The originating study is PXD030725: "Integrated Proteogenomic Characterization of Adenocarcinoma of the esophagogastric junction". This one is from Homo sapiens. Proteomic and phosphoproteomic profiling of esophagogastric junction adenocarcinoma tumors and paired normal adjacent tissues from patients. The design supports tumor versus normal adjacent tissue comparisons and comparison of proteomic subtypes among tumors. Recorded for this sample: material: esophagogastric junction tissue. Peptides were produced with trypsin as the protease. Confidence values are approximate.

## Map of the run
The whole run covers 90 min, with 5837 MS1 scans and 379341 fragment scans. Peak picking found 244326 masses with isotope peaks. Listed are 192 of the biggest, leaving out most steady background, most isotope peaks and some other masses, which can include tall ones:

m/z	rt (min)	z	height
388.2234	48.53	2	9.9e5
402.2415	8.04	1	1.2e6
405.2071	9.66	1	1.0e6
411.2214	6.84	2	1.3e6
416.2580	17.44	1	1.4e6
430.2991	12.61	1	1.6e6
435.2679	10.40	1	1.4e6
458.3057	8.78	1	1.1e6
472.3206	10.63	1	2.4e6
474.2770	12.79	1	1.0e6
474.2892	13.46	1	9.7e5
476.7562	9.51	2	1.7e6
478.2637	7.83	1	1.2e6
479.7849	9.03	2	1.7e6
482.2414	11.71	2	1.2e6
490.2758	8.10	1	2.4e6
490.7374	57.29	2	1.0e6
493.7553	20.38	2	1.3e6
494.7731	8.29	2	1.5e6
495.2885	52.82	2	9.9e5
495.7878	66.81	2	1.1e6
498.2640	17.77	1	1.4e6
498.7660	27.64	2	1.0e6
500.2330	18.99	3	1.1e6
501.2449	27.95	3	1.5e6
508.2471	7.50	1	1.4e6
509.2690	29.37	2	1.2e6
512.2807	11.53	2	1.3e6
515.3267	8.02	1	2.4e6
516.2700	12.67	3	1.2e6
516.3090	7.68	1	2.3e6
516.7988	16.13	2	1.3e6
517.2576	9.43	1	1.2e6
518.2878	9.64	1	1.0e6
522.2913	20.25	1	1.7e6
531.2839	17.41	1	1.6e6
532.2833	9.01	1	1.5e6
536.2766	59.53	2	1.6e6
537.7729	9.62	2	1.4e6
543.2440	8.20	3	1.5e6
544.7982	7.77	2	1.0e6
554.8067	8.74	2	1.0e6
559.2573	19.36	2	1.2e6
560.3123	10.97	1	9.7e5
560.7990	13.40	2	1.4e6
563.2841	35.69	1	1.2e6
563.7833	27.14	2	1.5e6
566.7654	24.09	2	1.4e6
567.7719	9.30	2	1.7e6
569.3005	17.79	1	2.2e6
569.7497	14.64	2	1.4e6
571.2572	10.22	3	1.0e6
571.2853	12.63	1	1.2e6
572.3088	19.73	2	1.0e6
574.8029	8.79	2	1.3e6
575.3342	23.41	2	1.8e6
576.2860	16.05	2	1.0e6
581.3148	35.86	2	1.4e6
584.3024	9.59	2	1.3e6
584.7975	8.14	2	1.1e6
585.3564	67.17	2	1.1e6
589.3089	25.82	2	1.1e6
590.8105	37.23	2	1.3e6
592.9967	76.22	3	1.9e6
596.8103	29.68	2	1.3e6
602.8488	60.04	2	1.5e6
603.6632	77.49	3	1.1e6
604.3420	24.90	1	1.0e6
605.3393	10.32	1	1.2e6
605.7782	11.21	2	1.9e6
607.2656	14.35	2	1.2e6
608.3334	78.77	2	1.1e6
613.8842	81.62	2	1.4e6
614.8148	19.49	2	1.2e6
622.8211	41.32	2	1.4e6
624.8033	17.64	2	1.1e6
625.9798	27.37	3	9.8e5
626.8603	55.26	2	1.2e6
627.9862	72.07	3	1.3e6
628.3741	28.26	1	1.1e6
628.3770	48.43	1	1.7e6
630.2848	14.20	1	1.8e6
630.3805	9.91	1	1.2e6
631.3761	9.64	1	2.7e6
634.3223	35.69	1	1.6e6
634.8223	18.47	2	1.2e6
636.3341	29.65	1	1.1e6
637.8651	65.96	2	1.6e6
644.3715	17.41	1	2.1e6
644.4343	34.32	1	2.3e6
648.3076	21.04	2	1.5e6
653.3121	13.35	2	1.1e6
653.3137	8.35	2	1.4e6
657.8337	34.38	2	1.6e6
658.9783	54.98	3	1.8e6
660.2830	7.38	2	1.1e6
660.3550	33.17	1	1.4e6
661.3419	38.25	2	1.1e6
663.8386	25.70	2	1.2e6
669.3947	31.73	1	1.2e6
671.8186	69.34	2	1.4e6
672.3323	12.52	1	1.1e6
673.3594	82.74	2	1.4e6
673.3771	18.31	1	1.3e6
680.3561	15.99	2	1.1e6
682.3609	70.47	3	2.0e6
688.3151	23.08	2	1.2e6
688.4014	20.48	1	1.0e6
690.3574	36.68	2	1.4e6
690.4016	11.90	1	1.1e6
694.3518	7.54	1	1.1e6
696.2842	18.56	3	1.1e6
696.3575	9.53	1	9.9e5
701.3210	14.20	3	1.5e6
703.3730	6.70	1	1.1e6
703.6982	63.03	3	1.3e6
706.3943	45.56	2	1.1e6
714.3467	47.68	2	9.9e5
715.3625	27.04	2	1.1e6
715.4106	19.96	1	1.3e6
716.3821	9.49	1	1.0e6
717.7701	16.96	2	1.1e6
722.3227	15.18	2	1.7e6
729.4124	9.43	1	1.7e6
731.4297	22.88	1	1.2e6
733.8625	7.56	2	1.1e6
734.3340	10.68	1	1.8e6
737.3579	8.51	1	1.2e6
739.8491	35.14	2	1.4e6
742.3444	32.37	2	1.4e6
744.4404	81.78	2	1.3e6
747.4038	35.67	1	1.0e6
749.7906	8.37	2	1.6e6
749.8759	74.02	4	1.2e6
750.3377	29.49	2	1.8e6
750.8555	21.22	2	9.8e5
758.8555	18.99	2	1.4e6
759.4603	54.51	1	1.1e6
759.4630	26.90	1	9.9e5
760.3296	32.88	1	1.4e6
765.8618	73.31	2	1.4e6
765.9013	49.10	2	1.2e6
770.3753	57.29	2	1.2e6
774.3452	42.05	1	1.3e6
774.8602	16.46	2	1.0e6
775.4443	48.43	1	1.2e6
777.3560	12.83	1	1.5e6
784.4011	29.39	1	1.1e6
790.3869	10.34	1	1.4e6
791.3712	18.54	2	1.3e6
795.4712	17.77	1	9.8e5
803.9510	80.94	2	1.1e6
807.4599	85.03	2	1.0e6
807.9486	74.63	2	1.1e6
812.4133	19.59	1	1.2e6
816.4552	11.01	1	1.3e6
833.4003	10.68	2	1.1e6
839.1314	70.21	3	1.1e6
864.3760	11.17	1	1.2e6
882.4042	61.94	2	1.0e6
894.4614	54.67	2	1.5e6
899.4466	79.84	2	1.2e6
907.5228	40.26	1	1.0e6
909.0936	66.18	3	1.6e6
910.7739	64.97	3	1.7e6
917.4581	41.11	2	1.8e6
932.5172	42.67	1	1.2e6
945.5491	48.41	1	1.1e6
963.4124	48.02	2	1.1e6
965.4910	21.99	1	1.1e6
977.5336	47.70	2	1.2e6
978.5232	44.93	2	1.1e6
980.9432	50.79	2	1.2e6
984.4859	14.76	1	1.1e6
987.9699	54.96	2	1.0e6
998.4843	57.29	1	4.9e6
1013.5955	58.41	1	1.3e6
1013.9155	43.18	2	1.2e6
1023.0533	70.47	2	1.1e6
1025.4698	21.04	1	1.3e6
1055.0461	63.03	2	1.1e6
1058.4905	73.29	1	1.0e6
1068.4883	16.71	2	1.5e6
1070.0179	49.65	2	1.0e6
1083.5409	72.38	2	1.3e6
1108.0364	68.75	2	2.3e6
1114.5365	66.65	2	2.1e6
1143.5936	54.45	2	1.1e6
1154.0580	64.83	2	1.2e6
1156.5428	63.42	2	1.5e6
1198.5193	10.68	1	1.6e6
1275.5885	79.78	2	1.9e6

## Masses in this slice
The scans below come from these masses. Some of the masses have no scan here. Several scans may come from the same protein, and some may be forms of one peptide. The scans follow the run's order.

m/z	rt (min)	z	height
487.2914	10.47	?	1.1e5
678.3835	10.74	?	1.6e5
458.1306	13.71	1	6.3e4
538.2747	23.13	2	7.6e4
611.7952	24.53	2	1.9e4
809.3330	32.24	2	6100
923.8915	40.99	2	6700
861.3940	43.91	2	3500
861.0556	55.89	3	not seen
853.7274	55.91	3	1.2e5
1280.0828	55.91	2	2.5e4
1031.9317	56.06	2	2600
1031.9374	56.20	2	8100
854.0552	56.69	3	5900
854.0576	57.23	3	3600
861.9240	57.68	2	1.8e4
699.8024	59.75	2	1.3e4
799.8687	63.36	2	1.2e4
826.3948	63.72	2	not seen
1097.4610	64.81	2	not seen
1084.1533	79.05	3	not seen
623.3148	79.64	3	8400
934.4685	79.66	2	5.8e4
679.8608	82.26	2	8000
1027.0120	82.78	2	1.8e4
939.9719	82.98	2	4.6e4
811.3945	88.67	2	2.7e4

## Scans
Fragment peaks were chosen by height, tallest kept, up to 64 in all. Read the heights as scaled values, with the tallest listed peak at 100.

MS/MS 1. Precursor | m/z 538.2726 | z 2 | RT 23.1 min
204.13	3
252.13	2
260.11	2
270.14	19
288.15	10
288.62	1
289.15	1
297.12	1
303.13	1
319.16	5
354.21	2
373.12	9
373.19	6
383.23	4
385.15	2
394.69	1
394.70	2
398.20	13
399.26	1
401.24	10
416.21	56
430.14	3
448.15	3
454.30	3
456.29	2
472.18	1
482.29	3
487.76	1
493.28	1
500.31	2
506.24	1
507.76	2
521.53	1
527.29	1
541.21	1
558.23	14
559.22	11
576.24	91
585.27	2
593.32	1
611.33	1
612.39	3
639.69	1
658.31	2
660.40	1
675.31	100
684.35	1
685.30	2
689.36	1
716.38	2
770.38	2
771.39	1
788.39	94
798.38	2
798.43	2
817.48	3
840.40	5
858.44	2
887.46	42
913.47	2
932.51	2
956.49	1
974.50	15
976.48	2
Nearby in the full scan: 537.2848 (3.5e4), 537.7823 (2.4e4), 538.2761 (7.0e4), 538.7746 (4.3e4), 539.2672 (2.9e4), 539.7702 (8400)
Annotation:
| m/z | ion |
|---|---|
| 204.13 | y2 |
| 270.14 | b3-H2O |
| 288.15 | b3 |
| 288.62 | y5 2+ |
| 319.16 | y3 |
| 373.12 | internal C[+57.0215]PD |
| 373.19 | internal LVC[+57.0215] |
| 383.23 | b4-H2O |
| 394.70 | y7 2+ |
| 398.20 | y4-H2O |
| 399.26 | internal SVLV |
| 401.24 | b4 |
| 416.21 | y4 |
| 430.14 | internal C[+57.0215]PDG |
| 472.18 | internal VC[+57.0215]PD |
| 482.29 | b5-H2O |
| 500.31 | b5 |
| 558.23 | y5-H2O |
| 559.22 | y5-NH3 |
| 576.24 | y5 |
| 675.31 | y6 |
| 770.38 | y7-H2O |
| 788.39 | y7 |
| 887.46 | y8 |
| 956.49 | y9-H2O |
| 974.50 | y9 |
Assignment: TSVLVC[+57.0215]PDGK (high)
Source protein: Isocitrate dehydrogenase [NADP] cytoplasmic (IDH1, O75874) (or a close relative)

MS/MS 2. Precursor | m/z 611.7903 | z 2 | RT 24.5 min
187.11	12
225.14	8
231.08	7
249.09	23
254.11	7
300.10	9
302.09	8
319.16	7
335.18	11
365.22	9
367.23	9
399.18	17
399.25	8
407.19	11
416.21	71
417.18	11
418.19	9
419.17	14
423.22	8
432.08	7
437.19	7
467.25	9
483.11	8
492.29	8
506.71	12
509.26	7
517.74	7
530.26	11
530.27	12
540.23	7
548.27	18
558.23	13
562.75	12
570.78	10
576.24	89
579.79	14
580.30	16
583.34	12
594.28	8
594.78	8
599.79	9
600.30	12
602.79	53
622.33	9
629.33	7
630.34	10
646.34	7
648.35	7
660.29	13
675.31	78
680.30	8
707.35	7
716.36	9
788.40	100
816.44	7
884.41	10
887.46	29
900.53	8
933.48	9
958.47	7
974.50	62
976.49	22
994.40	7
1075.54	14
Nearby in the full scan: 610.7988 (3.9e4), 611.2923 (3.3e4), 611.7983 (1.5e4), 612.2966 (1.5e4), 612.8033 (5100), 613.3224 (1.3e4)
Relative to scan 1, the neutral mass is about 147.04 Da heavier. Recurring here: that scan's y3, y4, y5, y6, y7, y8 and y9. Shifted by that mass: scan 1's b4 to 548.27 (b5 here).
Annotation:
| m/z | ion |
|---|---|
| 187.11 | y2-NH3 |
| 231.08 | b2-H2O |
| 249.09 | b2 |
| 319.16 | y3 |
| 416.21 | y4 |
| 417.18 | b4-H2O |
| 530.27 | b5-H2O |
| 548.27 | b5 |
| 558.23 | y5-H2O |
| 576.24 | y5 |
| 579.79 | p-CH4SO 2+ |
| 580.30 | p-CH4SO 2+ iso1 |
| 602.79 | p-H2O 2+ |
| 629.33 | b6-H2O |
| 675.31 | y6 |
| 788.40 | y7 |
| 887.46 | y8 |
| 974.50 | y9 |
| 1075.54 | y10 |
Assignment: M[+15.9949]TSVLVC[+57.0215]PDGK (high)
Source protein: Isocitrate dehydrogenase [NADP] cytoplasmic (IDH1, O75874) (or a close relative)

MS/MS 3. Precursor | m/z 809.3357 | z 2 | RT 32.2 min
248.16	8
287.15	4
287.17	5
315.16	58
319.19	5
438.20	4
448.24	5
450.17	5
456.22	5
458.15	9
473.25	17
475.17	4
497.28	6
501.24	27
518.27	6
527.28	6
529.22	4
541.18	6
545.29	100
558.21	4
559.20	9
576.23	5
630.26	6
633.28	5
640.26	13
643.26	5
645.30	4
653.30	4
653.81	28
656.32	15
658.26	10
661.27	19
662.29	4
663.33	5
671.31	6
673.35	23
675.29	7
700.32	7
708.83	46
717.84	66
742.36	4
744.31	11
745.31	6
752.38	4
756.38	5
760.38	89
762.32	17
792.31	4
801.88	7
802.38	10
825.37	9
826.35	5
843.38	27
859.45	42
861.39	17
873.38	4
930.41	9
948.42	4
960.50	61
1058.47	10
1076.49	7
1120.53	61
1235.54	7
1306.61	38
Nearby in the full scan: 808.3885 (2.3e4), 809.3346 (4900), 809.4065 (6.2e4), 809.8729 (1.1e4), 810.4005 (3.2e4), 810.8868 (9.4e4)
Annotation:
| m/z | ion |
|---|---|
| 438.20 | y4 |
| 450.17 | b4 |
| 792.31 | b7 |
| 826.35 | y8 |
Assignment: NYDGDVQSDSVAQGY (very low)
Source protein: Isocitrate dehydrogenase [NADP] cytoplasmic (IDH1, O75874), if the peptide is right

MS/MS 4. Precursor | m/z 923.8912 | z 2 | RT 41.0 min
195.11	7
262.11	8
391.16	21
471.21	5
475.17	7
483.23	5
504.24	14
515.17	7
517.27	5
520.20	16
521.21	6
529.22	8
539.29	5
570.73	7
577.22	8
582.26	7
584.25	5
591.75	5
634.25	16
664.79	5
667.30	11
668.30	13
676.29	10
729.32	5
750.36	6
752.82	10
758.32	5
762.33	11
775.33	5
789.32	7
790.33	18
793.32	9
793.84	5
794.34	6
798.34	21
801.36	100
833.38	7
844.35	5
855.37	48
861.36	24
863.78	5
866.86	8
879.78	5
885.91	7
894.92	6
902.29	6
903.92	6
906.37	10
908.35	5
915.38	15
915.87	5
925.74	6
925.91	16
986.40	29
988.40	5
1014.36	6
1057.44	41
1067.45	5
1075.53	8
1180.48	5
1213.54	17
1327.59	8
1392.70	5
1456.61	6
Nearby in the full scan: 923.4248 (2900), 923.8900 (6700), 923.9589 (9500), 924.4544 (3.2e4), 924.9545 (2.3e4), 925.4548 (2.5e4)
Annotation:
| m/z | ion |
|---|---|
| 391.16 | b3 |
| 504.24 | y4 |
| 520.20 | b4 |
| 529.22 | y9 2+ |
| 577.22 | b5 |
| 634.25 | b6 |
| 667.30 | y5 |
| 762.33 | a8 |
| 790.33 | b8 |
| 793.32 | y15 2+ |
| 798.34 | y6 |
| 844.35 | b9-NH3 |
| 855.37 | y7 |
| 861.36 | b9 |
| 866.86 | y16 2+ |
| 915.38 | p-NH3 2+ |
| 986.40 | y8 |
| 1057.44 | y9 |
| 1180.48 | b12 |
| 1213.54 | y11 |
| 1327.59 | y13 |
| 1456.61 | y14 |
Assignment: NFEEGGGVAMGMYNQDK (high)
Source protein: Isocitrate dehydrogenase [NADP] cytoplasmic (IDH1, O75874)

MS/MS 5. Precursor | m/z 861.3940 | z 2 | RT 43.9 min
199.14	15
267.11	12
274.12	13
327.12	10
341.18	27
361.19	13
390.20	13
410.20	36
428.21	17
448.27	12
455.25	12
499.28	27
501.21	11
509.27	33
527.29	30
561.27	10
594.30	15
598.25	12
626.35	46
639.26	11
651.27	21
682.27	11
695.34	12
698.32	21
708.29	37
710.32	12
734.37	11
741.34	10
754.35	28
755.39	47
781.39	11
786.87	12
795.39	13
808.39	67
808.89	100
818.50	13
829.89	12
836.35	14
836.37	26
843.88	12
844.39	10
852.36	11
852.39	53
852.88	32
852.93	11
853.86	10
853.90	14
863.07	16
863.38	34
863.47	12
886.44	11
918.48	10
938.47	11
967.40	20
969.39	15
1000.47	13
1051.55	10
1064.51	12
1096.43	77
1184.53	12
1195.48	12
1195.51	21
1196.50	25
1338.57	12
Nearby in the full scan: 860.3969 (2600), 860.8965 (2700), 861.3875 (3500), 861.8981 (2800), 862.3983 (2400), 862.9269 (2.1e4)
Annotation:
| m/z | ion |
|---|---|
| 199.14 | a2 |
| 341.18 | b4 |
| 410.20 | b5-H2O |
| 428.21 | b5 |
| 499.28 | a6 |
| 509.27 | b6-H2O |
| 527.29 | b6 |
| 598.25 | y10 2+ |
| 626.35 | b7 |
| 651.27 | y5 |
| 708.29 | y6 |
| 755.39 | b8 |
| 836.35 | y7 |
| 852.39 | p-H2O 2+ |
| 852.88 | p-NH3 2+ |
| 886.44 | b9 |
| 967.40 | y8 |
| 1096.43 | y9 |
| 1195.51 | y10 |
| 1196.50 | y10 iso1 |
Assignment: [+26.0157]-ISGGSVVEMQGDEMTR (fairly high)
Source protein: Isocitrate dehydrogenase [NADP] cytoplasmic (IDH1, O75874)

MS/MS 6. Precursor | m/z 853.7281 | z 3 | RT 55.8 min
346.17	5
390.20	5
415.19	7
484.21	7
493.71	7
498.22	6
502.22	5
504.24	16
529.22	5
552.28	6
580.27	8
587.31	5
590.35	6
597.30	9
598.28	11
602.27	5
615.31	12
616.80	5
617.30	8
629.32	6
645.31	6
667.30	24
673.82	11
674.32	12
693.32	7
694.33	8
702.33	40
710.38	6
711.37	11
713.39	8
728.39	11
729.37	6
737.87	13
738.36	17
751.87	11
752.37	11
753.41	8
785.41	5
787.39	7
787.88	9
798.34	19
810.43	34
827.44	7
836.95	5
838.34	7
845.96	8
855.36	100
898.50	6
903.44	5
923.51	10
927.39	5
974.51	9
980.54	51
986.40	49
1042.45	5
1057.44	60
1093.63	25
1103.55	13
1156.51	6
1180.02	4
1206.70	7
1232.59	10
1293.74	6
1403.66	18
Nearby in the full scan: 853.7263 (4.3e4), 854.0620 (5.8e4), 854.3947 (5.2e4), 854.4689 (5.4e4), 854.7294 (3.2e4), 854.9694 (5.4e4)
Against scan 4, this peptide measures about 712.39 Da heavier. Shared peaks include scan 4's y4, y5, y6, y7, y8, y9 and y9 2+. Moved by the same mass: that scan's b3 to 1103.55 (b9 here), b4 to 1232.59 (b10 here).
Annotation:
| m/z | ion |
|---|---|
| 346.17 | b3-H2O |
| 390.20 | y3 |
| 493.71 | y8 2+ |
| 504.24 | y4 |
| 529.22 | y9 2+ |
| 552.28 | b9 2+ |
| 616.80 | b10 2+ |
| 645.31 | b11 2+ |
| 667.30 | y5 |
| 673.82 | b12 2+ |
| 674.32 | b12 2+ iso1 |
| 693.32 | b13-H2O 2+ |
| 702.33 | b13 2+ |
| 713.39 | b6 |
| 751.87 | b14 2+ |
| 752.37 | b14 2+ iso1 |
| 787.39 | b15 2+ |
| 787.88 | b15 2+ iso1 |
| 798.34 | y6 |
| 827.44 | b7 |
| 838.34 | y7-NH3 |
| 855.36 | y7 |
| 974.51 | b8 |
| 986.40 | y8 |
| 1057.44 | y9 |
| 1103.55 | b9 |
| 1156.51 | y10 |
| 1180.02 | y21 2+ |
| 1232.59 | b10 |
| 1403.66 | b13 |
Assignment: VTYLVHNFEEGGGVAMGMYNQDK (high)
Source protein: Isocitrate dehydrogenase [NADP] cytoplasmic (IDH1, O75874)

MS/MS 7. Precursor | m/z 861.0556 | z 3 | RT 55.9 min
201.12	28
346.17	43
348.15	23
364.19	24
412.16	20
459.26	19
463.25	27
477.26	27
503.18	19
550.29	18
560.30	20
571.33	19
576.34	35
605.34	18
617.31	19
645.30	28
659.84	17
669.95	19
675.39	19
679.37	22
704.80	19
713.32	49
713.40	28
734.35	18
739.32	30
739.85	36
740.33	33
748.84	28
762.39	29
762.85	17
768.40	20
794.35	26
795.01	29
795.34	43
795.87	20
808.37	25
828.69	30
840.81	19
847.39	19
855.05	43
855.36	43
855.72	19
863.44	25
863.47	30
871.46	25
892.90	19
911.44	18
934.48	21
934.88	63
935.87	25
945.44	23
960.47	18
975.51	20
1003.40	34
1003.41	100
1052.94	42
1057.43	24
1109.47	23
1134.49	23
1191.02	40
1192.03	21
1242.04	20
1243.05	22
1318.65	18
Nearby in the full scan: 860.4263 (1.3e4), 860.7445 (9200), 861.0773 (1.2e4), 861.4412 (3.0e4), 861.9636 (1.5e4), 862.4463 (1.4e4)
Annotation:
| m/z | ion |
|---|---|
| 201.12 | b2 |
| 346.17 | b3-H2O |
| 364.19 | b3 |
| 459.26 | b4-H2O |
| 576.34 | b5 |
| 704.80 | b13-NH3 2+ |
| 713.32 | b13 2+ |
| 713.40 | b6 |
| 762.85 | b14 2+ |
| 794.35 | y21 3+ |
| 855.05 | p-H2O 3+ |
| 855.36 | y7 |
| 934.88 | y17 2+ |
| 1003.41 | y18 2+ |
| 1052.94 | y19 2+ |
| 1057.43 | y9 |
| 1109.47 | y20 2+ |
| 1191.02 | y21 2+ |
Assignment: VTYLVHNFEEGGGVAMGMYNQDK + a sodium ion in place of a proton (+21.982 Da) (site open) (low)
Source protein: Isocitrate dehydrogenase [NADP] cytoplasmic (IDH1, O75874), if the peptide is right

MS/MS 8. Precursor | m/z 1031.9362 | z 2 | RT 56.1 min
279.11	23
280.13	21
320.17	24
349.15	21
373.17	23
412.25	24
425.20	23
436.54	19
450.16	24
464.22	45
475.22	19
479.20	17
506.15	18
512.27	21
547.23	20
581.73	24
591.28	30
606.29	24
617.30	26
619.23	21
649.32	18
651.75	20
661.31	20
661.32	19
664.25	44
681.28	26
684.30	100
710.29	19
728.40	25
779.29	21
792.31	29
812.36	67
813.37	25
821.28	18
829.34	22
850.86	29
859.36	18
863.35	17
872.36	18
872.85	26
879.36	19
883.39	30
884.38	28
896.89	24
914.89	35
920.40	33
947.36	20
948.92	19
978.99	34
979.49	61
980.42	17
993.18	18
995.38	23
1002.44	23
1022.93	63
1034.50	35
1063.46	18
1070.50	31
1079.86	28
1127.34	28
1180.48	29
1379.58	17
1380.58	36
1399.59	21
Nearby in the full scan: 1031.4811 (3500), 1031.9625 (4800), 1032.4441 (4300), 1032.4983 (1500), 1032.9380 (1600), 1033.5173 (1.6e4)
Annotation:
| m/z | ion |
|---|---|
| 320.17 | y3 |
| 349.15 | internal QGY |
| 450.16 | b4 |
| 464.22 | y5 |
| 664.25 | b6 |
| 684.30 | y7 |
| 792.31 | b7 |
| 812.36 | y8 |
| 879.36 | b8 |
| 883.39 | y9 |
| 1022.93 | p-H2O 2+ |
| 1180.48 | b11 |
| 1379.58 | b13 |
| 1399.59 | y14 |
Assignment: NYDGDVQSDSVAQGYGSLGM (fairly high)
Source protein: Isocitrate dehydrogenase [NADP] cytoplasmic (IDH1, O75874)

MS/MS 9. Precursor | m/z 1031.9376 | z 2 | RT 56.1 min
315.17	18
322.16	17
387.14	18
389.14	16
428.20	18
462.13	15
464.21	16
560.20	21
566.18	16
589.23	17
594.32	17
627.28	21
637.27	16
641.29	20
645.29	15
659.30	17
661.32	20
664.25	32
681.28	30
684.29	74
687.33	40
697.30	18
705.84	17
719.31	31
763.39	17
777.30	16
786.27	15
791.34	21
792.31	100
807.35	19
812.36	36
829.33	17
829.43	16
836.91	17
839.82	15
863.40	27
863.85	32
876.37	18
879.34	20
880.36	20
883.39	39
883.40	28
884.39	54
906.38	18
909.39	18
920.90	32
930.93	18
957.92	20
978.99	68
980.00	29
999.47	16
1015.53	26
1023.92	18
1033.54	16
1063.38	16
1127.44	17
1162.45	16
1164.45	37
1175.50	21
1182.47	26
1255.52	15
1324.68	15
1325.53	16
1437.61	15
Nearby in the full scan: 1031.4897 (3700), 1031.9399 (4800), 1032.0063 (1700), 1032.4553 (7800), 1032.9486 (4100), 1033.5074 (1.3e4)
Same precursor as scan 8 and at about the same time. Shared peaks include scan 8's b6, b7, y5, y7, y8 and y9.
Annotation:
| m/z | ion |
|---|---|
| 464.21 | y5 |
| 627.28 | y6 |
| 664.25 | b6 |
| 684.29 | y7 |
| 792.31 | b7 |
| 812.36 | y8 |
| 879.34 | b8 |
| 883.40 | y9 |
| 1063.38 | b10-H2O |
| 1162.45 | b11-H2O |
Assignment: NYDGDVQSDSVAQGYGSLGM (fairly high)
Source protein: Isocitrate dehydrogenase [NADP] cytoplasmic (IDH1, O75874)

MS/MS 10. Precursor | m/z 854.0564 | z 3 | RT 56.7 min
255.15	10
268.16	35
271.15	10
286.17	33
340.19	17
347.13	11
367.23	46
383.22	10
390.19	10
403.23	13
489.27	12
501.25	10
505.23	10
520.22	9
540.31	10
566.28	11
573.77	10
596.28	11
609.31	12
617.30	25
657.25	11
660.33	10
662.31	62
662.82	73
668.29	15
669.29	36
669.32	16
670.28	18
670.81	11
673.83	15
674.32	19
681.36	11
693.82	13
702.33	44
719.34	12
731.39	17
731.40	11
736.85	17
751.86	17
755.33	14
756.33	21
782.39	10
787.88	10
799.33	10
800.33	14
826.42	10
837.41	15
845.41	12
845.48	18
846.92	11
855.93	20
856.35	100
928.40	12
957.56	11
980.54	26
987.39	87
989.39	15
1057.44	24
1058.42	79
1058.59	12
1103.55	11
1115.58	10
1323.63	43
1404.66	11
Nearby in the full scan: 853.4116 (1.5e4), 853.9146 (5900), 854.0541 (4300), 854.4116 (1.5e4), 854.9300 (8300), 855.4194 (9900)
Relative to scan 6, the neutral mass is about 0.98 Da heavier. Shared peaks include that scan's b9, b12 2+, b13 2+, b14 2+ and y3. Shifted by that mass: that scan's y4 to 505.23, y5 to 668.29, y6 to 799.33, y7 to 856.35, y8 to 987.39.
Annotation:
| m/z | ion |
|---|---|
| 390.19 | y3 |
| 505.23 | y4 |
| 668.29 | y5 |
| 673.83 | b12 2+ |
| 693.82 | b13-NH3 2+ |
| 702.33 | b13 2+ |
| 751.86 | b14 2+ |
| 799.33 | y6 |
| 856.35 | y7 |
| 987.39 | y8 |
| 1058.42 | y9 |
| 1103.55 | b9 |
Assignment: VTYLVHNFEEGGGVAMGMYN[+0.9840]QDK (medium) / VTYLVHNFEEGGGVAMGMYNQ[+0.9840]DK (very low)
The doubt is over which residue is modified.
Source protein: Isocitrate dehydrogenase [NADP] cytoplasmic (IDH1, O75874)

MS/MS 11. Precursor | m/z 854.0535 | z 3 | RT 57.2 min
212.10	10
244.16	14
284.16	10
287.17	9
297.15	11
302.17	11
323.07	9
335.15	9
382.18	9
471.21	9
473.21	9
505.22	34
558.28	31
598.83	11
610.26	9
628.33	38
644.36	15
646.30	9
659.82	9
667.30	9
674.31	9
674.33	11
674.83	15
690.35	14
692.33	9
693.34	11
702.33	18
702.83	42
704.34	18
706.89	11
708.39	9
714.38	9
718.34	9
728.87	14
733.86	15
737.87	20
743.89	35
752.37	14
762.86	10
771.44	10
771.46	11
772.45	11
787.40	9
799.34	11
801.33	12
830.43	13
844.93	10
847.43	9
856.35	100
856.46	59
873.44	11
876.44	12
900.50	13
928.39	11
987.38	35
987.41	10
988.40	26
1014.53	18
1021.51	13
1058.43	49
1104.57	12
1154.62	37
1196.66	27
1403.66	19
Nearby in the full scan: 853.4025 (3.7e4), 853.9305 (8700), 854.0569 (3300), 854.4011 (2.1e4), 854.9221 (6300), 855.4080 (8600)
Annotation:
| m/z | ion |
|---|---|
| 505.22 | y4 |
| 702.33 | b13 2+ |
| 787.40 | b15 2+ |
| 799.34 | y6 |
| 856.35 | y7 |
| 987.38 | y8 |
| 1058.43 | y9 |
| 1403.66 | b13 |
Assignment: VTYLVHNFEEGGGVAMGMYN[+0.9840]QDK (very low) / VTYLVHNFEEGGGVAMGMYNQ[+0.9840]DK (very low)
The doubt is over which residue is modified.
Source protein: Isocitrate dehydrogenase [NADP] cytoplasmic (IDH1, O75874), if the peptide is right

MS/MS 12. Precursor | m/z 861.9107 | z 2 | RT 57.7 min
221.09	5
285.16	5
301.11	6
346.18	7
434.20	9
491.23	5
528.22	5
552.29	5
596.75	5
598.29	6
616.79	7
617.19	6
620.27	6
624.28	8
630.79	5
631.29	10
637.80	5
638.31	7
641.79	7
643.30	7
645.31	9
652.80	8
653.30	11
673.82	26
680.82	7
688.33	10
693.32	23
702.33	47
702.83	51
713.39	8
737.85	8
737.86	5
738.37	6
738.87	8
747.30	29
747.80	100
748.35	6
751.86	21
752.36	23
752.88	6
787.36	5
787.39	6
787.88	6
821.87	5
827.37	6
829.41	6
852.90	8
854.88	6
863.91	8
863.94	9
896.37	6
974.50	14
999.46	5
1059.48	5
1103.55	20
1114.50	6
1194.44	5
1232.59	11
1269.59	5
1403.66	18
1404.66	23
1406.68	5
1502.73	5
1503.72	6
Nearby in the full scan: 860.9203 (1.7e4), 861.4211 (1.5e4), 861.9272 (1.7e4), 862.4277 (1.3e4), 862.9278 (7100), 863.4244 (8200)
Against scan 6, the neutral mass is about 836.36 Da lighter. The peaks in common include scan 6's b10, b10 2+, b11 2+, b12 2+, b13, b13 2+, b14 2+ and b15 2+.
Annotation:
| m/z | ion |
|---|---|
| 221.09 | y2 |
| 346.18 | b3-H2O |
| 434.20 | y5 |
| 491.23 | y6 |
| 528.22 | internal HNFE |
| 552.29 | b9 2+ |
| 616.79 | b10 2+ |
| 620.27 | y7 |
| 645.31 | b11 2+ |
| 673.82 | b12 2+ |
| 693.32 | b13-H2O 2+ |
| 702.33 | b13 2+ |
| 702.83 | b13 2+ iso1 |
| 713.39 | b6 |
| 751.86 | b14 2+ |
| 752.36 | b14 2+ iso1 |
| 787.39 | b15 2+ |
| 852.90 | p-H2O 2+ |
| 896.37 | y9 |
| 974.50 | b8 |
| 1103.55 | b9 |
| 1232.59 | b10 |
| 1403.66 | b13 |
| 1404.66 | b13 iso1 |
| 1502.73 | b14 |
| 1503.72 | b14 iso1 |
Assignment: VTYLVHNFEEGGGVAM (high)
Source protein: Isocitrate dehydrogenase [NADP] cytoplasmic (IDH1, O75874)

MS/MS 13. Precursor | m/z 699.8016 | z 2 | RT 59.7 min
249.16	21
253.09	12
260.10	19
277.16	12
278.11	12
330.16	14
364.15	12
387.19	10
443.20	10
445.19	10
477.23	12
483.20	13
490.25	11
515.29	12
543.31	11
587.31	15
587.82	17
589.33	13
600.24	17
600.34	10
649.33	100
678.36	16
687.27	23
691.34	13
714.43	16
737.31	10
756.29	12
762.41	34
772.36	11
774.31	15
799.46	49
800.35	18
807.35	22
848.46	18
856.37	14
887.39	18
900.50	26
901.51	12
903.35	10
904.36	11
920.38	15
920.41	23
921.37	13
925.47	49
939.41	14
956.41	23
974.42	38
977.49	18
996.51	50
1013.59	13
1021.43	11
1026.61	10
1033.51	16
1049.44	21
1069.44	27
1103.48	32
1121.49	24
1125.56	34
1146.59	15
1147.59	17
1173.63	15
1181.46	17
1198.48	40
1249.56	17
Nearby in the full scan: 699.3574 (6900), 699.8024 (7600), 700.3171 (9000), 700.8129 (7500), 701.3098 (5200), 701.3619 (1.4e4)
Annotation:
| m/z | ion |
|---|---|
| 260.10 | y2-H2O |
| 278.11 | y2 |
| 330.16 | b3 |
| 445.19 | b4 |
| 800.35 | b7 |
| 807.35 | y7 |
| 887.39 | b8 |
| 956.41 | b9-H2O |
| 974.42 | b9 |
| 1069.44 | y9 |
| 1103.48 | b10-H2O |
| 1121.49 | b10 |
| 1181.46 | y10-NH3 |
| 1198.48 | y10 |
| 1249.56 | b11 |
Assignment: SIEDFAHSSFQM (high)
Source protein: Isocitrate dehydrogenase [NADP] cytoplasmic (IDH1, O75874)

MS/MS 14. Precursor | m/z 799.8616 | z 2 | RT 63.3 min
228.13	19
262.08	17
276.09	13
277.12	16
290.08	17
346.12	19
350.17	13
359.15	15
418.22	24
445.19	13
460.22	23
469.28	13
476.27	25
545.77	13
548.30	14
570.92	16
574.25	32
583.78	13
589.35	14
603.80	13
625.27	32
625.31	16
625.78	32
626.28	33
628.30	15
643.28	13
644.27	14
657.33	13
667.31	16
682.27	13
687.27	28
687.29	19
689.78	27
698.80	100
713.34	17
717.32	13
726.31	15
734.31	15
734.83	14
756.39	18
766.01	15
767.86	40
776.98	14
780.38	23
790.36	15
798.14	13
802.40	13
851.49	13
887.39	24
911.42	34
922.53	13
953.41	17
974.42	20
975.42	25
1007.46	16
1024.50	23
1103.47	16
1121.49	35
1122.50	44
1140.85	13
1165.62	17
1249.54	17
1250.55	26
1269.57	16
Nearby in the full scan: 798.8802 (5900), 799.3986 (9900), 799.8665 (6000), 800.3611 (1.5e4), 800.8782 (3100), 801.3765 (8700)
Compared with scan 13, this peptide measures about 200.12 Da heavier. Recurring here: scan 13's b4, b8, b9, b10 and b11. Moved by the same mass: that scan's y7 to 1007.46 (y9 here), y9 to 1269.57 (y11 here).
Annotation:
| m/z | ion |
|---|---|
| 350.17 | y3 |
| 445.19 | b4 |
| 460.22 | y4-H2O |
| 574.25 | b5-H2O |
| 625.27 | b11 2+ |
| 625.31 | y5 |
| 626.28 | y11-H2O 2+ |
| 689.78 | b12-H2O 2+ |
| 698.80 | b12 2+ |
| 734.31 | b13 2+ |
| 767.86 | p-CH4SO 2+ |
| 887.39 | b8 |
| 974.42 | b9 |
| 1007.46 | y9 |
| 1103.47 | b10-H2O |
| 1121.49 | b10 |
| 1122.50 | b10 iso1 |
| 1249.54 | b11 |
| 1250.55 | b11 iso1 |
| 1269.57 | y11 |
Assignment: SIEDFAHSSFQM[+15.9949]AL (high)
Source protein: Isocitrate dehydrogenase [NADP] cytoplasmic (IDH1, O75874)

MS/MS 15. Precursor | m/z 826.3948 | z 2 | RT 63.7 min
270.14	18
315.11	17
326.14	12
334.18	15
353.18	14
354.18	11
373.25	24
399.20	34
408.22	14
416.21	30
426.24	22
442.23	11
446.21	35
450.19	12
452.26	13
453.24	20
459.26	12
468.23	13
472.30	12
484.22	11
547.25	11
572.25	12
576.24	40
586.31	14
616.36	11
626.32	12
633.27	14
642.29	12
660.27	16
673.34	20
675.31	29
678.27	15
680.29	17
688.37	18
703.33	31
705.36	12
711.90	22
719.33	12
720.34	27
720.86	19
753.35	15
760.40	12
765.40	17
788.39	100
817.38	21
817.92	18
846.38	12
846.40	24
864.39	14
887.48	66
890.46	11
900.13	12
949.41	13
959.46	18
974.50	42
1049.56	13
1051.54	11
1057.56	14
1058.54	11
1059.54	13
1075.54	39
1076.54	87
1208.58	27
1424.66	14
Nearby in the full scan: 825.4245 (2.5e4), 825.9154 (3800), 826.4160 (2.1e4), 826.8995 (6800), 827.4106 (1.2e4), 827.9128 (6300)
Compared with scan 1, this peptide measures about 576.24 Da heavier. The peaks in common include that scan's y4, y5, y6, y7, y8 and y9. Shifted by that mass: scan 1's b3 to 864.39 (b9 here), b5 to 1076.54 (b11 here).
Annotation:
| m/z | ion |
|---|---|
| 416.21 | y4 |
| 446.21 | b5 |
| 576.24 | y5 |
| 675.31 | y6 |
| 788.39 | y7 |
| 817.38 | p-H2O 2+ |
| 846.38 | b9-H2O |
| 864.39 | b9 |
| 887.48 | y8 |
| 959.46 | b10-H2O |
| 974.50 | y9 |
| 1058.54 | b11-H2O |
| 1059.54 | b11-H2O iso1 |
| 1075.54 | y10 |
| 1076.54 | b11 |
Assignment: GSLGMMTSVLVC[+57.0215]PDGK (high)
Source protein: Isocitrate dehydrogenase [NADP] cytoplasmic (IDH1, O75874)

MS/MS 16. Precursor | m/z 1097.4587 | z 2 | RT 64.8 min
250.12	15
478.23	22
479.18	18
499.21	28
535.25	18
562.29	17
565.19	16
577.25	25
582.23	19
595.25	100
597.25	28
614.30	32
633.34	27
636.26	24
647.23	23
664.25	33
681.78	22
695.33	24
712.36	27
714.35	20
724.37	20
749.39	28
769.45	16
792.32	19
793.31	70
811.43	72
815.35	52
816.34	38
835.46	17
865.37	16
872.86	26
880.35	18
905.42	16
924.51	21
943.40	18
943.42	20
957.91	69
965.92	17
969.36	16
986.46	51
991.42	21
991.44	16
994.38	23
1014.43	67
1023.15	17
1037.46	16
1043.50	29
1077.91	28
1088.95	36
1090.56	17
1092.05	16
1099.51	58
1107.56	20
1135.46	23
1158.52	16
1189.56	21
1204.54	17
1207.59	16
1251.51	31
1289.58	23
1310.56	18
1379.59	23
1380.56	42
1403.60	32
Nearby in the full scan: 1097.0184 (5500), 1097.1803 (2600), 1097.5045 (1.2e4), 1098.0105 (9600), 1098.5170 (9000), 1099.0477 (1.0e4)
Against scan 9, the neutral mass is about 131.04 Da heavier. Shared peaks include that scan's b6 and b7. Moved by the same mass: scan 9's y5 to 595.25 (y6 here), y8 to 943.40 (y9 here), y9 to 1014.43 (y10 here).
Annotation:
| m/z | ion |
|---|---|
| 250.12 | a2 |
| 565.19 | b5 |
| 577.25 | y6-H2O |
| 595.25 | y6 |
| 636.26 | a6 |
| 647.23 | b6-NH3 |
| 664.25 | b6 |
| 792.32 | b7 |
| 943.40 | y9 |
| 994.38 | b9 |
| 1014.43 | y10 |
| 1088.95 | p-NH3 2+ |
| 1251.51 | b12 |
Assignment: NYDGDVQSDSVAQGYGSLGMM (fairly high)
Source protein: Isocitrate dehydrogenase [NADP] cytoplasmic (IDH1, O75874)

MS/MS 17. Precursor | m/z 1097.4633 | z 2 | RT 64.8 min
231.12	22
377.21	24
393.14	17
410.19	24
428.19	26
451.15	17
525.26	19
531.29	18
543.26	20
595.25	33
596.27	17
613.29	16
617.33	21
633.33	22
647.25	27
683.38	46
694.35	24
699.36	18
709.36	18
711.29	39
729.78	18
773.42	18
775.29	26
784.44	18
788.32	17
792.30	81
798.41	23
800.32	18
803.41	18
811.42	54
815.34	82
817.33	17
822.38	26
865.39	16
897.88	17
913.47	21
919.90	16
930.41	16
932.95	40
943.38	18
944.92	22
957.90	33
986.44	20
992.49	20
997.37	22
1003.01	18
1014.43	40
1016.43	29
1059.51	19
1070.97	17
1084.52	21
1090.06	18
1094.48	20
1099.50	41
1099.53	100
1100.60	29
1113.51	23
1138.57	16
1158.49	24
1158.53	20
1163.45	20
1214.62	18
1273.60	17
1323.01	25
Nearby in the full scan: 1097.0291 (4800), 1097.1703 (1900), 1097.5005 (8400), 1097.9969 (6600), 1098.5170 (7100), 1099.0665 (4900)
Same precursor as scan 16 and at about the same time. Recurring here: scan 16's b7, y6, y9 and y10.
Annotation:
| m/z | ion |
|---|---|
| 393.14 | b3 |
| 595.25 | y6 |
| 775.29 | b7-NH3 |
| 792.30 | b7 |
| 815.34 | y8 |
| 943.38 | y9 |
| 1014.43 | y10 |
| 1113.51 | y11 |
| 1163.45 | b11-NH3 |
Assignment: NYDGDVQSDSVAQGYGSLGMM (medium)
Source protein: Isocitrate dehydrogenase [NADP] cytoplasmic (IDH1, O75874), if the peptide is right

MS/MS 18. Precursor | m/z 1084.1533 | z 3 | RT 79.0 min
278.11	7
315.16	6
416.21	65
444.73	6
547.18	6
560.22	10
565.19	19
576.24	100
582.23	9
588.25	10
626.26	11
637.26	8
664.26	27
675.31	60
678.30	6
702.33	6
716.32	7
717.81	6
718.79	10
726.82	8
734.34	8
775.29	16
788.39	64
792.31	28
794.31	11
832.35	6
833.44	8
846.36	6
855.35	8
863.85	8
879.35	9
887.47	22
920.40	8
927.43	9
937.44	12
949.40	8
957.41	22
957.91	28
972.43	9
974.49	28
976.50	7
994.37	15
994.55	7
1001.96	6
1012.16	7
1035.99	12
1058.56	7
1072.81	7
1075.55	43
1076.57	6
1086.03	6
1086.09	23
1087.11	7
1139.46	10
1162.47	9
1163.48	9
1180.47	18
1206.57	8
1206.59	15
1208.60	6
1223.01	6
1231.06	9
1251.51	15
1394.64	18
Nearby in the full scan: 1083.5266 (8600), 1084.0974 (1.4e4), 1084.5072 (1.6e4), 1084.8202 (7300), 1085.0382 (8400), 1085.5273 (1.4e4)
Compared with scan 16, the neutral mass is about 1056.54 Da heavier. Shared peaks include scan 16's b5, b6, b7, b9 and b12.
Annotation:
| m/z | ion |
|---|---|
| 278.11 | b2 |
| 416.21 | y4 |
| 547.18 | b5-H2O |
| 565.19 | b5 |
| 576.24 | y5 |
| 664.26 | b6 |
| 675.31 | y6 |
| 775.29 | b7-NH3 |
| 788.39 | y7 |
| 792.31 | b7 |
| 879.35 | b8 |
| 887.47 | y8 |
| 927.43 | y18-H2O 2+ |
| 974.49 | y9 |
| 994.37 | b9 |
| 1035.99 | y20 2+ |
| 1075.55 | y10 |
| 1162.47 | b11-H2O |
| 1163.48 | b11-H2O iso1 |
| 1180.47 | b11 |
| 1206.59 | y11 |
| 1251.51 | b12 |
| 1394.64 | y13 |
Assignment: NYDGDVQSDSVAQGYGSLGMMTSVLVC[+57.0215]PDGK (high)
Source protein: Isocitrate dehydrogenase [NADP] cytoplasmic (IDH1, O75874)

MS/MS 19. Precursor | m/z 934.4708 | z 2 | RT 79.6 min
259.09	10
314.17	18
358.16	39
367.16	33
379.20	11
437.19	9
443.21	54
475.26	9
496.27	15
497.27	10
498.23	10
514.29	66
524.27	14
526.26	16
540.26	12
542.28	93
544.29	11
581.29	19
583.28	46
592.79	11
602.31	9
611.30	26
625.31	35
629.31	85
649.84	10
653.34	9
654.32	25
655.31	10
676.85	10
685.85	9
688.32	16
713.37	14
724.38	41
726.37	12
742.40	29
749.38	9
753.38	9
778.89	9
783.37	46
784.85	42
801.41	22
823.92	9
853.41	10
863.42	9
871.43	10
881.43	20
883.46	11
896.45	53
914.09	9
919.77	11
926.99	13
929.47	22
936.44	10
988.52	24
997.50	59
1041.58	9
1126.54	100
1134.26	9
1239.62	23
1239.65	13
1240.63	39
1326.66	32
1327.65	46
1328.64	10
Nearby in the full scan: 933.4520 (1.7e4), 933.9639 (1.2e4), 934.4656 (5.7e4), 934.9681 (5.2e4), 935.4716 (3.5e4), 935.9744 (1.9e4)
Annotation:
| m/z | ion |
|---|---|
| 314.17 | b3 |
| 358.16 | internal EEV |
| 379.20 | y3 |
| 443.21 | b4 |
| 514.29 | a5 |
| 524.27 | b5-H2O |
| 526.26 | y4 |
| 542.28 | b5 |
| 583.28 | y5 |
| 611.30 | b6-H2O |
| 629.31 | b6 |
| 654.32 | y6 |
| 655.31 | y12-NH3 2+ |
| 713.37 | y13 2+ |
| 724.38 | b7-H2O |
| 742.40 | b7 |
| 783.37 | y7 |
| 853.41 | b8-H2O |
| 871.43 | b8 |
| 896.45 | y8 |
| 997.50 | y9 |
| 1126.54 | y10 |
| 1239.62 | y11 |
| 1326.66 | y12 |
Assignment: ALEEVSIETIEAGFMTK (high)
Source protein: Isocitrate dehydrogenase [NADP] cytoplasmic (IDH1, O75874)

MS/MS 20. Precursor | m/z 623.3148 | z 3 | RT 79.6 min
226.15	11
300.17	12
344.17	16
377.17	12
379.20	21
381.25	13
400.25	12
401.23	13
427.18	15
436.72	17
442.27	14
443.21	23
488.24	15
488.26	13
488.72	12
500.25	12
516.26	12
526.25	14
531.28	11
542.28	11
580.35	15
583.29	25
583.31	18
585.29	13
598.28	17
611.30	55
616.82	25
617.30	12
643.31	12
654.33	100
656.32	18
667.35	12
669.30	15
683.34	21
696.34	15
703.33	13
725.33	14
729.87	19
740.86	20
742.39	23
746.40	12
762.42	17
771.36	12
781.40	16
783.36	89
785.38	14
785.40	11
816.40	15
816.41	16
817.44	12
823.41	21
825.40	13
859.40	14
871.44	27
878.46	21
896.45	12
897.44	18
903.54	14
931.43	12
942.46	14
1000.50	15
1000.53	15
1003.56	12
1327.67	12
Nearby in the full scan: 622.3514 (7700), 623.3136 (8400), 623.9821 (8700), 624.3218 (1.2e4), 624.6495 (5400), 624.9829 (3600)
The same neutral mass as scan 19, in a different charge state and at about the same time. The peaks in common include scan 19's b5, b7, b8, y3, y5, y6, y7 and y8.
Annotation:
| m/z | ion |
|---|---|
| 379.20 | y3 |
| 443.21 | b4 |
| 542.28 | b5 |
| 583.29 | y5 |
| 611.30 | b6-H2O |
| 617.30 | p-H2O 3+ |
| 654.33 | y6 |
| 742.39 | b7 |
| 783.36 | y7 |
| 871.44 | b8 |
| 878.46 | y8-H2O |
| 896.45 | y8 |
Assignment: ALEEVSIETIEAGFMTK (high)
Source protein: Isocitrate dehydrogenase [NADP] cytoplasmic (IDH1, O75874)

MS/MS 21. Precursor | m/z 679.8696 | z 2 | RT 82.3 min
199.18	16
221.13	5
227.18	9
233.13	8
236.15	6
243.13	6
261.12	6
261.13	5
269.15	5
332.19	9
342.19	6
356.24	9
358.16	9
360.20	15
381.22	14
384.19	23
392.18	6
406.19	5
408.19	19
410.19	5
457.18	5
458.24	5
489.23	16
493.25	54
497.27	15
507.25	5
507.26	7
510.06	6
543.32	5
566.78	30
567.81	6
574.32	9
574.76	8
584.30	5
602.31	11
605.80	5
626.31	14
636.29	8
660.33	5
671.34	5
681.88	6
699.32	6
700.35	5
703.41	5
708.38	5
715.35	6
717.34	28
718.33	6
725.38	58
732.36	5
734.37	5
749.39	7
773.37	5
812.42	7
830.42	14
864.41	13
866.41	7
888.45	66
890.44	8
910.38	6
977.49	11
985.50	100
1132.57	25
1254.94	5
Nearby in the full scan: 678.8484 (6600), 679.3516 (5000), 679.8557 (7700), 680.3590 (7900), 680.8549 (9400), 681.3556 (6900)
Annotation:
| m/z | ion |
|---|---|
| 199.18 | a2 |
| 227.18 | b2 |
| 243.13 | internal EL |
| 356.24 | b3-H2O |
| 358.16 | internal ELD |
| 384.19 | y3 |
| 392.18 | internal YVE |
| 408.19 | internal FPY |
| 489.23 | internal PYVE |
| 493.25 | y8 2+ |
| 497.27 | y4 |
| 507.26 | internal FPYV |
| 566.78 | y9 2+ |
| 602.31 | internal PYVEL |
| 626.31 | y5 |
| 717.34 | internal PYVELD |
| 725.38 | y6 |
| 888.45 | y7 |
| 985.50 | y8 |
| 1132.57 | y9 |
Assignment: LIFPYVELDLH (high)
Source protein: Isocitrate dehydrogenase [NADP] cytoplasmic (IDH1, O75874)

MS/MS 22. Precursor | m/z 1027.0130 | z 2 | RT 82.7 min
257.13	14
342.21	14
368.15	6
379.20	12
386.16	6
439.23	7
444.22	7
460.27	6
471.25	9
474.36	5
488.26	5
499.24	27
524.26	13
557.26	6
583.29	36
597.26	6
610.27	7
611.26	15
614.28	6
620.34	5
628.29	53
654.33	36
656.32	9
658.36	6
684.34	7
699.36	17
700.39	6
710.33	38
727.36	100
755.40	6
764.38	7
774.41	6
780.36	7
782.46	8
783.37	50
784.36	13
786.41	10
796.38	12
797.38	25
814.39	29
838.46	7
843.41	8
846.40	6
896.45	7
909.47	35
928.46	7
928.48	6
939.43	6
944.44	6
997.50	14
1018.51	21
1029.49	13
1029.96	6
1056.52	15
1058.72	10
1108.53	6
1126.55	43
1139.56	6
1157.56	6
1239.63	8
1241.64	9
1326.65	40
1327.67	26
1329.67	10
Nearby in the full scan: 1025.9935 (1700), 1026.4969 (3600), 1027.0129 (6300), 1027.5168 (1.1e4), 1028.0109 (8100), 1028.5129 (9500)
Relative to scan 19, this peptide measures about 185.08 Da heavier. Shared peaks include that scan's y5, y6, y7, y8, y9, y10, y11 and y12. Shifted by that mass: that scan's b3 to 499.24 (b5 here), b4 to 628.29 (b6 here), b5 to 727.36 (b7 here), b6 to 814.39 (b8 here), b8 to 1056.52 (b10 here).
Annotation:
| m/z | ion |
|---|---|
| 257.13 | b3 |
| 379.20 | y3 |
| 471.25 | a5 |
| 499.24 | b5 |
| 583.29 | y5 |
| 610.27 | b6-H2O |
| 611.26 | b6-NH3 |
| 628.29 | b6 |
| 654.33 | y6 |
| 710.33 | b7-NH3 |
| 727.36 | b7 |
| 783.37 | y7 |
| 796.38 | b8-H2O |
| 797.38 | b8-NH3 |
| 814.39 | b8 |
| 896.45 | y8 |
| 909.47 | b9-H2O |
| 997.50 | y9 |
| 1018.51 | p-NH3 2+ |
| 1056.52 | b10 |
| 1108.53 | y10-H2O |
| 1126.55 | y10 |
| 1139.56 | b11-H2O |
| 1157.56 | b11 |
| 1239.63 | y11 |
| 1326.65 | y12 |
Assignment: ANALEEVSIETIEAGFMTK (high)
Source protein: Isocitrate dehydrogenase [NADP] cytoplasmic (IDH1, O75874)

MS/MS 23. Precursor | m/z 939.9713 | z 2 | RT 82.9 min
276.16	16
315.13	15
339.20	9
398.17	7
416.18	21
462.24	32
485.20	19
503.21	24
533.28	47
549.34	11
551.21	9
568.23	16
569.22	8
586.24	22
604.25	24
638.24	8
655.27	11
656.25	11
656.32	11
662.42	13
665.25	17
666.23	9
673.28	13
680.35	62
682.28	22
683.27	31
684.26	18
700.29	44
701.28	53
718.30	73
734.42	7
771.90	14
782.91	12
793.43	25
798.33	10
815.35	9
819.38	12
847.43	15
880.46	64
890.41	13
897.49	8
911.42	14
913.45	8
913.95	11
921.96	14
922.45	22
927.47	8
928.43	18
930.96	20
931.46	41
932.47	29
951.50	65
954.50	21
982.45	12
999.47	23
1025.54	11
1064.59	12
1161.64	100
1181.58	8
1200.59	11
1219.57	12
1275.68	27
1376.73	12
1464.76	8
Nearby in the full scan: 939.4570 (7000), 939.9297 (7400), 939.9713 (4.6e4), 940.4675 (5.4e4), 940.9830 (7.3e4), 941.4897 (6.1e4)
Annotation:
| m/z | ion |
|---|---|
| 276.16 | y2 |
| 315.13 | b3 |
| 398.17 | b4-H2O |
| 416.18 | b4 |
| 462.24 | y3 |
| 485.20 | b5-H2O |
| 503.21 | b5 |
| 533.28 | y4 |
| 586.24 | b6-H2O |
| 604.25 | b6 |
| 680.35 | y5 |
| 700.29 | b7-H2O |
| 701.28 | b7-NH3 |
| 718.30 | b7 |
| 782.91 | y14 2+ |
| 793.43 | y6 |
| 798.33 | b8-NH3 |
| 815.35 | b8 |
| 847.43 | y15 2+ |
| 880.46 | y7 |
| 928.43 | b9 |
| 930.96 | p-H2O 2+ |
| 931.46 | p-NH3 2+ |
| 951.50 | y8 |
| 982.45 | b10-NH3 |
| 999.47 | b10 |
| 1064.59 | y9 |
| 1161.64 | y10 |
| 1181.58 | b12-H2O |
| 1275.68 | y11 |
| 1376.73 | y12 |
Assignment: GQETSTNPIASIFAWTR (high)
Source protein: Isocitrate dehydrogenase [NADP] cytoplasmic (IDH1, O75874)

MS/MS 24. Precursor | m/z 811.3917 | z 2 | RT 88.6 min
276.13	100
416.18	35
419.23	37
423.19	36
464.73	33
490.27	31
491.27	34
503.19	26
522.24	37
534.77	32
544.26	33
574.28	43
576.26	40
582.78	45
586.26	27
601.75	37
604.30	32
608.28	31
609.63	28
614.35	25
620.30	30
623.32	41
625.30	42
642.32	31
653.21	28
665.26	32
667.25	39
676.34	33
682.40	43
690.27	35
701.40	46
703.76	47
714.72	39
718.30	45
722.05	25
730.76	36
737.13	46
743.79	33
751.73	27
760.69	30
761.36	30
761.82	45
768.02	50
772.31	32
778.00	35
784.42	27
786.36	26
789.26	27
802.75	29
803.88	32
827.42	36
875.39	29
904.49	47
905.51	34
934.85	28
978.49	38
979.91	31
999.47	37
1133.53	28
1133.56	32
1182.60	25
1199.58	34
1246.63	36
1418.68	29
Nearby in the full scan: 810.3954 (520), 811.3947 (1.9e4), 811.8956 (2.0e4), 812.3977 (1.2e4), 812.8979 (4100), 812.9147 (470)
Against scan 23, this peptide measures about 257.16 Da lighter. The peaks in common include scan 23's b4, b7 and b10. Shifted by that mass: scan 23's y7 to 623.32 (y5 here), y10 to 904.49 (y8 here).
Annotation:
| m/z | ion |
|---|---|
| 276.13 | y2 |
| 416.18 | b4 |
| 623.32 | y5 |
| 676.34 | y6-H2O |
| 718.30 | b7 |
| 904.49 | y8 |
| 999.47 | b10 |
| 1199.58 | b12 |
| 1418.68 | y13-H2O |
Assignment: GQETSTNPIASIFAW (medium)
Source protein: Isocitrate dehydrogenase [NADP] cytoplasmic (IDH1, O75874), if the peptide is right

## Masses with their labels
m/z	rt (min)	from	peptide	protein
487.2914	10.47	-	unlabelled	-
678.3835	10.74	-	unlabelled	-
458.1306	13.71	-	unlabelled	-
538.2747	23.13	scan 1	TSVLVC[+57.0215]PDGK	IDH1 (or a close relative)
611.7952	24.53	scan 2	M[+15.9949]TSVLVC[+57.0215]PDGK	IDH1 (or a close relative)
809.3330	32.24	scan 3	NYDGDVQSDSVAQGY (only a guess)	IDH1, if the peptide is right
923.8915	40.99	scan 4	NFEEGGGVAMGMYNQDK	IDH1
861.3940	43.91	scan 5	[+26.0157]-ISGGSVVEMQGDEMTR	IDH1
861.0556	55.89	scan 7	VTYLVHNFEEGGGVAMGMYNQDK with a sodium ion in place of a proton (+21.982 Da); the site is not settled (only a guess)	IDH1, if the peptide is right
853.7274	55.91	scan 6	VTYLVHNFEEGGGVAMGMYNQDK	IDH1
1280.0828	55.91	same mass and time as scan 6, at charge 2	VTYLVHNFEEGGGVAMGMYNQDK	IDH1
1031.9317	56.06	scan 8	NYDGDVQSDSVAQGYGSLGM	IDH1
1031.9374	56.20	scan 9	NYDGDVQSDSVAQGYGSLGM	IDH1
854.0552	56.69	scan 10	VTYLVHNFEEGGGVAMGMYN[+0.9840]QDK (site uncertain)	IDH1
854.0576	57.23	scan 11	VTYLVHNFEEGGGVAMGMYN[+0.9840]QDK (only a guess)	IDH1, if the peptide is right
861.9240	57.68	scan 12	VTYLVHNFEEGGGVAM	IDH1
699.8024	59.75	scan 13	SIEDFAHSSFQM	IDH1
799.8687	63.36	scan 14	SIEDFAHSSFQM[+15.9949]AL	IDH1
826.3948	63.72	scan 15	GSLGMMTSVLVC[+57.0215]PDGK	IDH1
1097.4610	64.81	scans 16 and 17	NYDGDVQSDSVAQGYGSLGMM	IDH1
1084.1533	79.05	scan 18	NYDGDVQSDSVAQGYGSLGMMTSVLVC[+57.0215]PDGK	IDH1
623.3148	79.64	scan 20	ALEEVSIETIEAGFMTK	IDH1
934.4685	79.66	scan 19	ALEEVSIETIEAGFMTK	IDH1
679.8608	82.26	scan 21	LIFPYVELDLH	IDH1
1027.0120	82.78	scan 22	ANALEEVSIETIEAGFMTK	IDH1
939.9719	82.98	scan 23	GQETSTNPIASIFAWTR	IDH1
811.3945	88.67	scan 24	GQETSTNPIASIFAW (uncertain)	IDH1, if the peptide is right

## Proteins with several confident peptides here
- Scans 1, 2, 4, 5, 6, 8, 9, 10, 12, 13, 14, 15, 16, 18, 19, 20, 21, 22 and 23: 16 peptides of Isocitrate dehydrogenase [NADP] cytoplasmic (IDH1, O75874). These scans cover residues 5-20, 30-40, 165-201, 271-301, 322-338 and 356-374 of its 414 residues. 2 of the peptides could also come from a close relative. Scans 3, 7, 11, 17 and 24 may belong here too.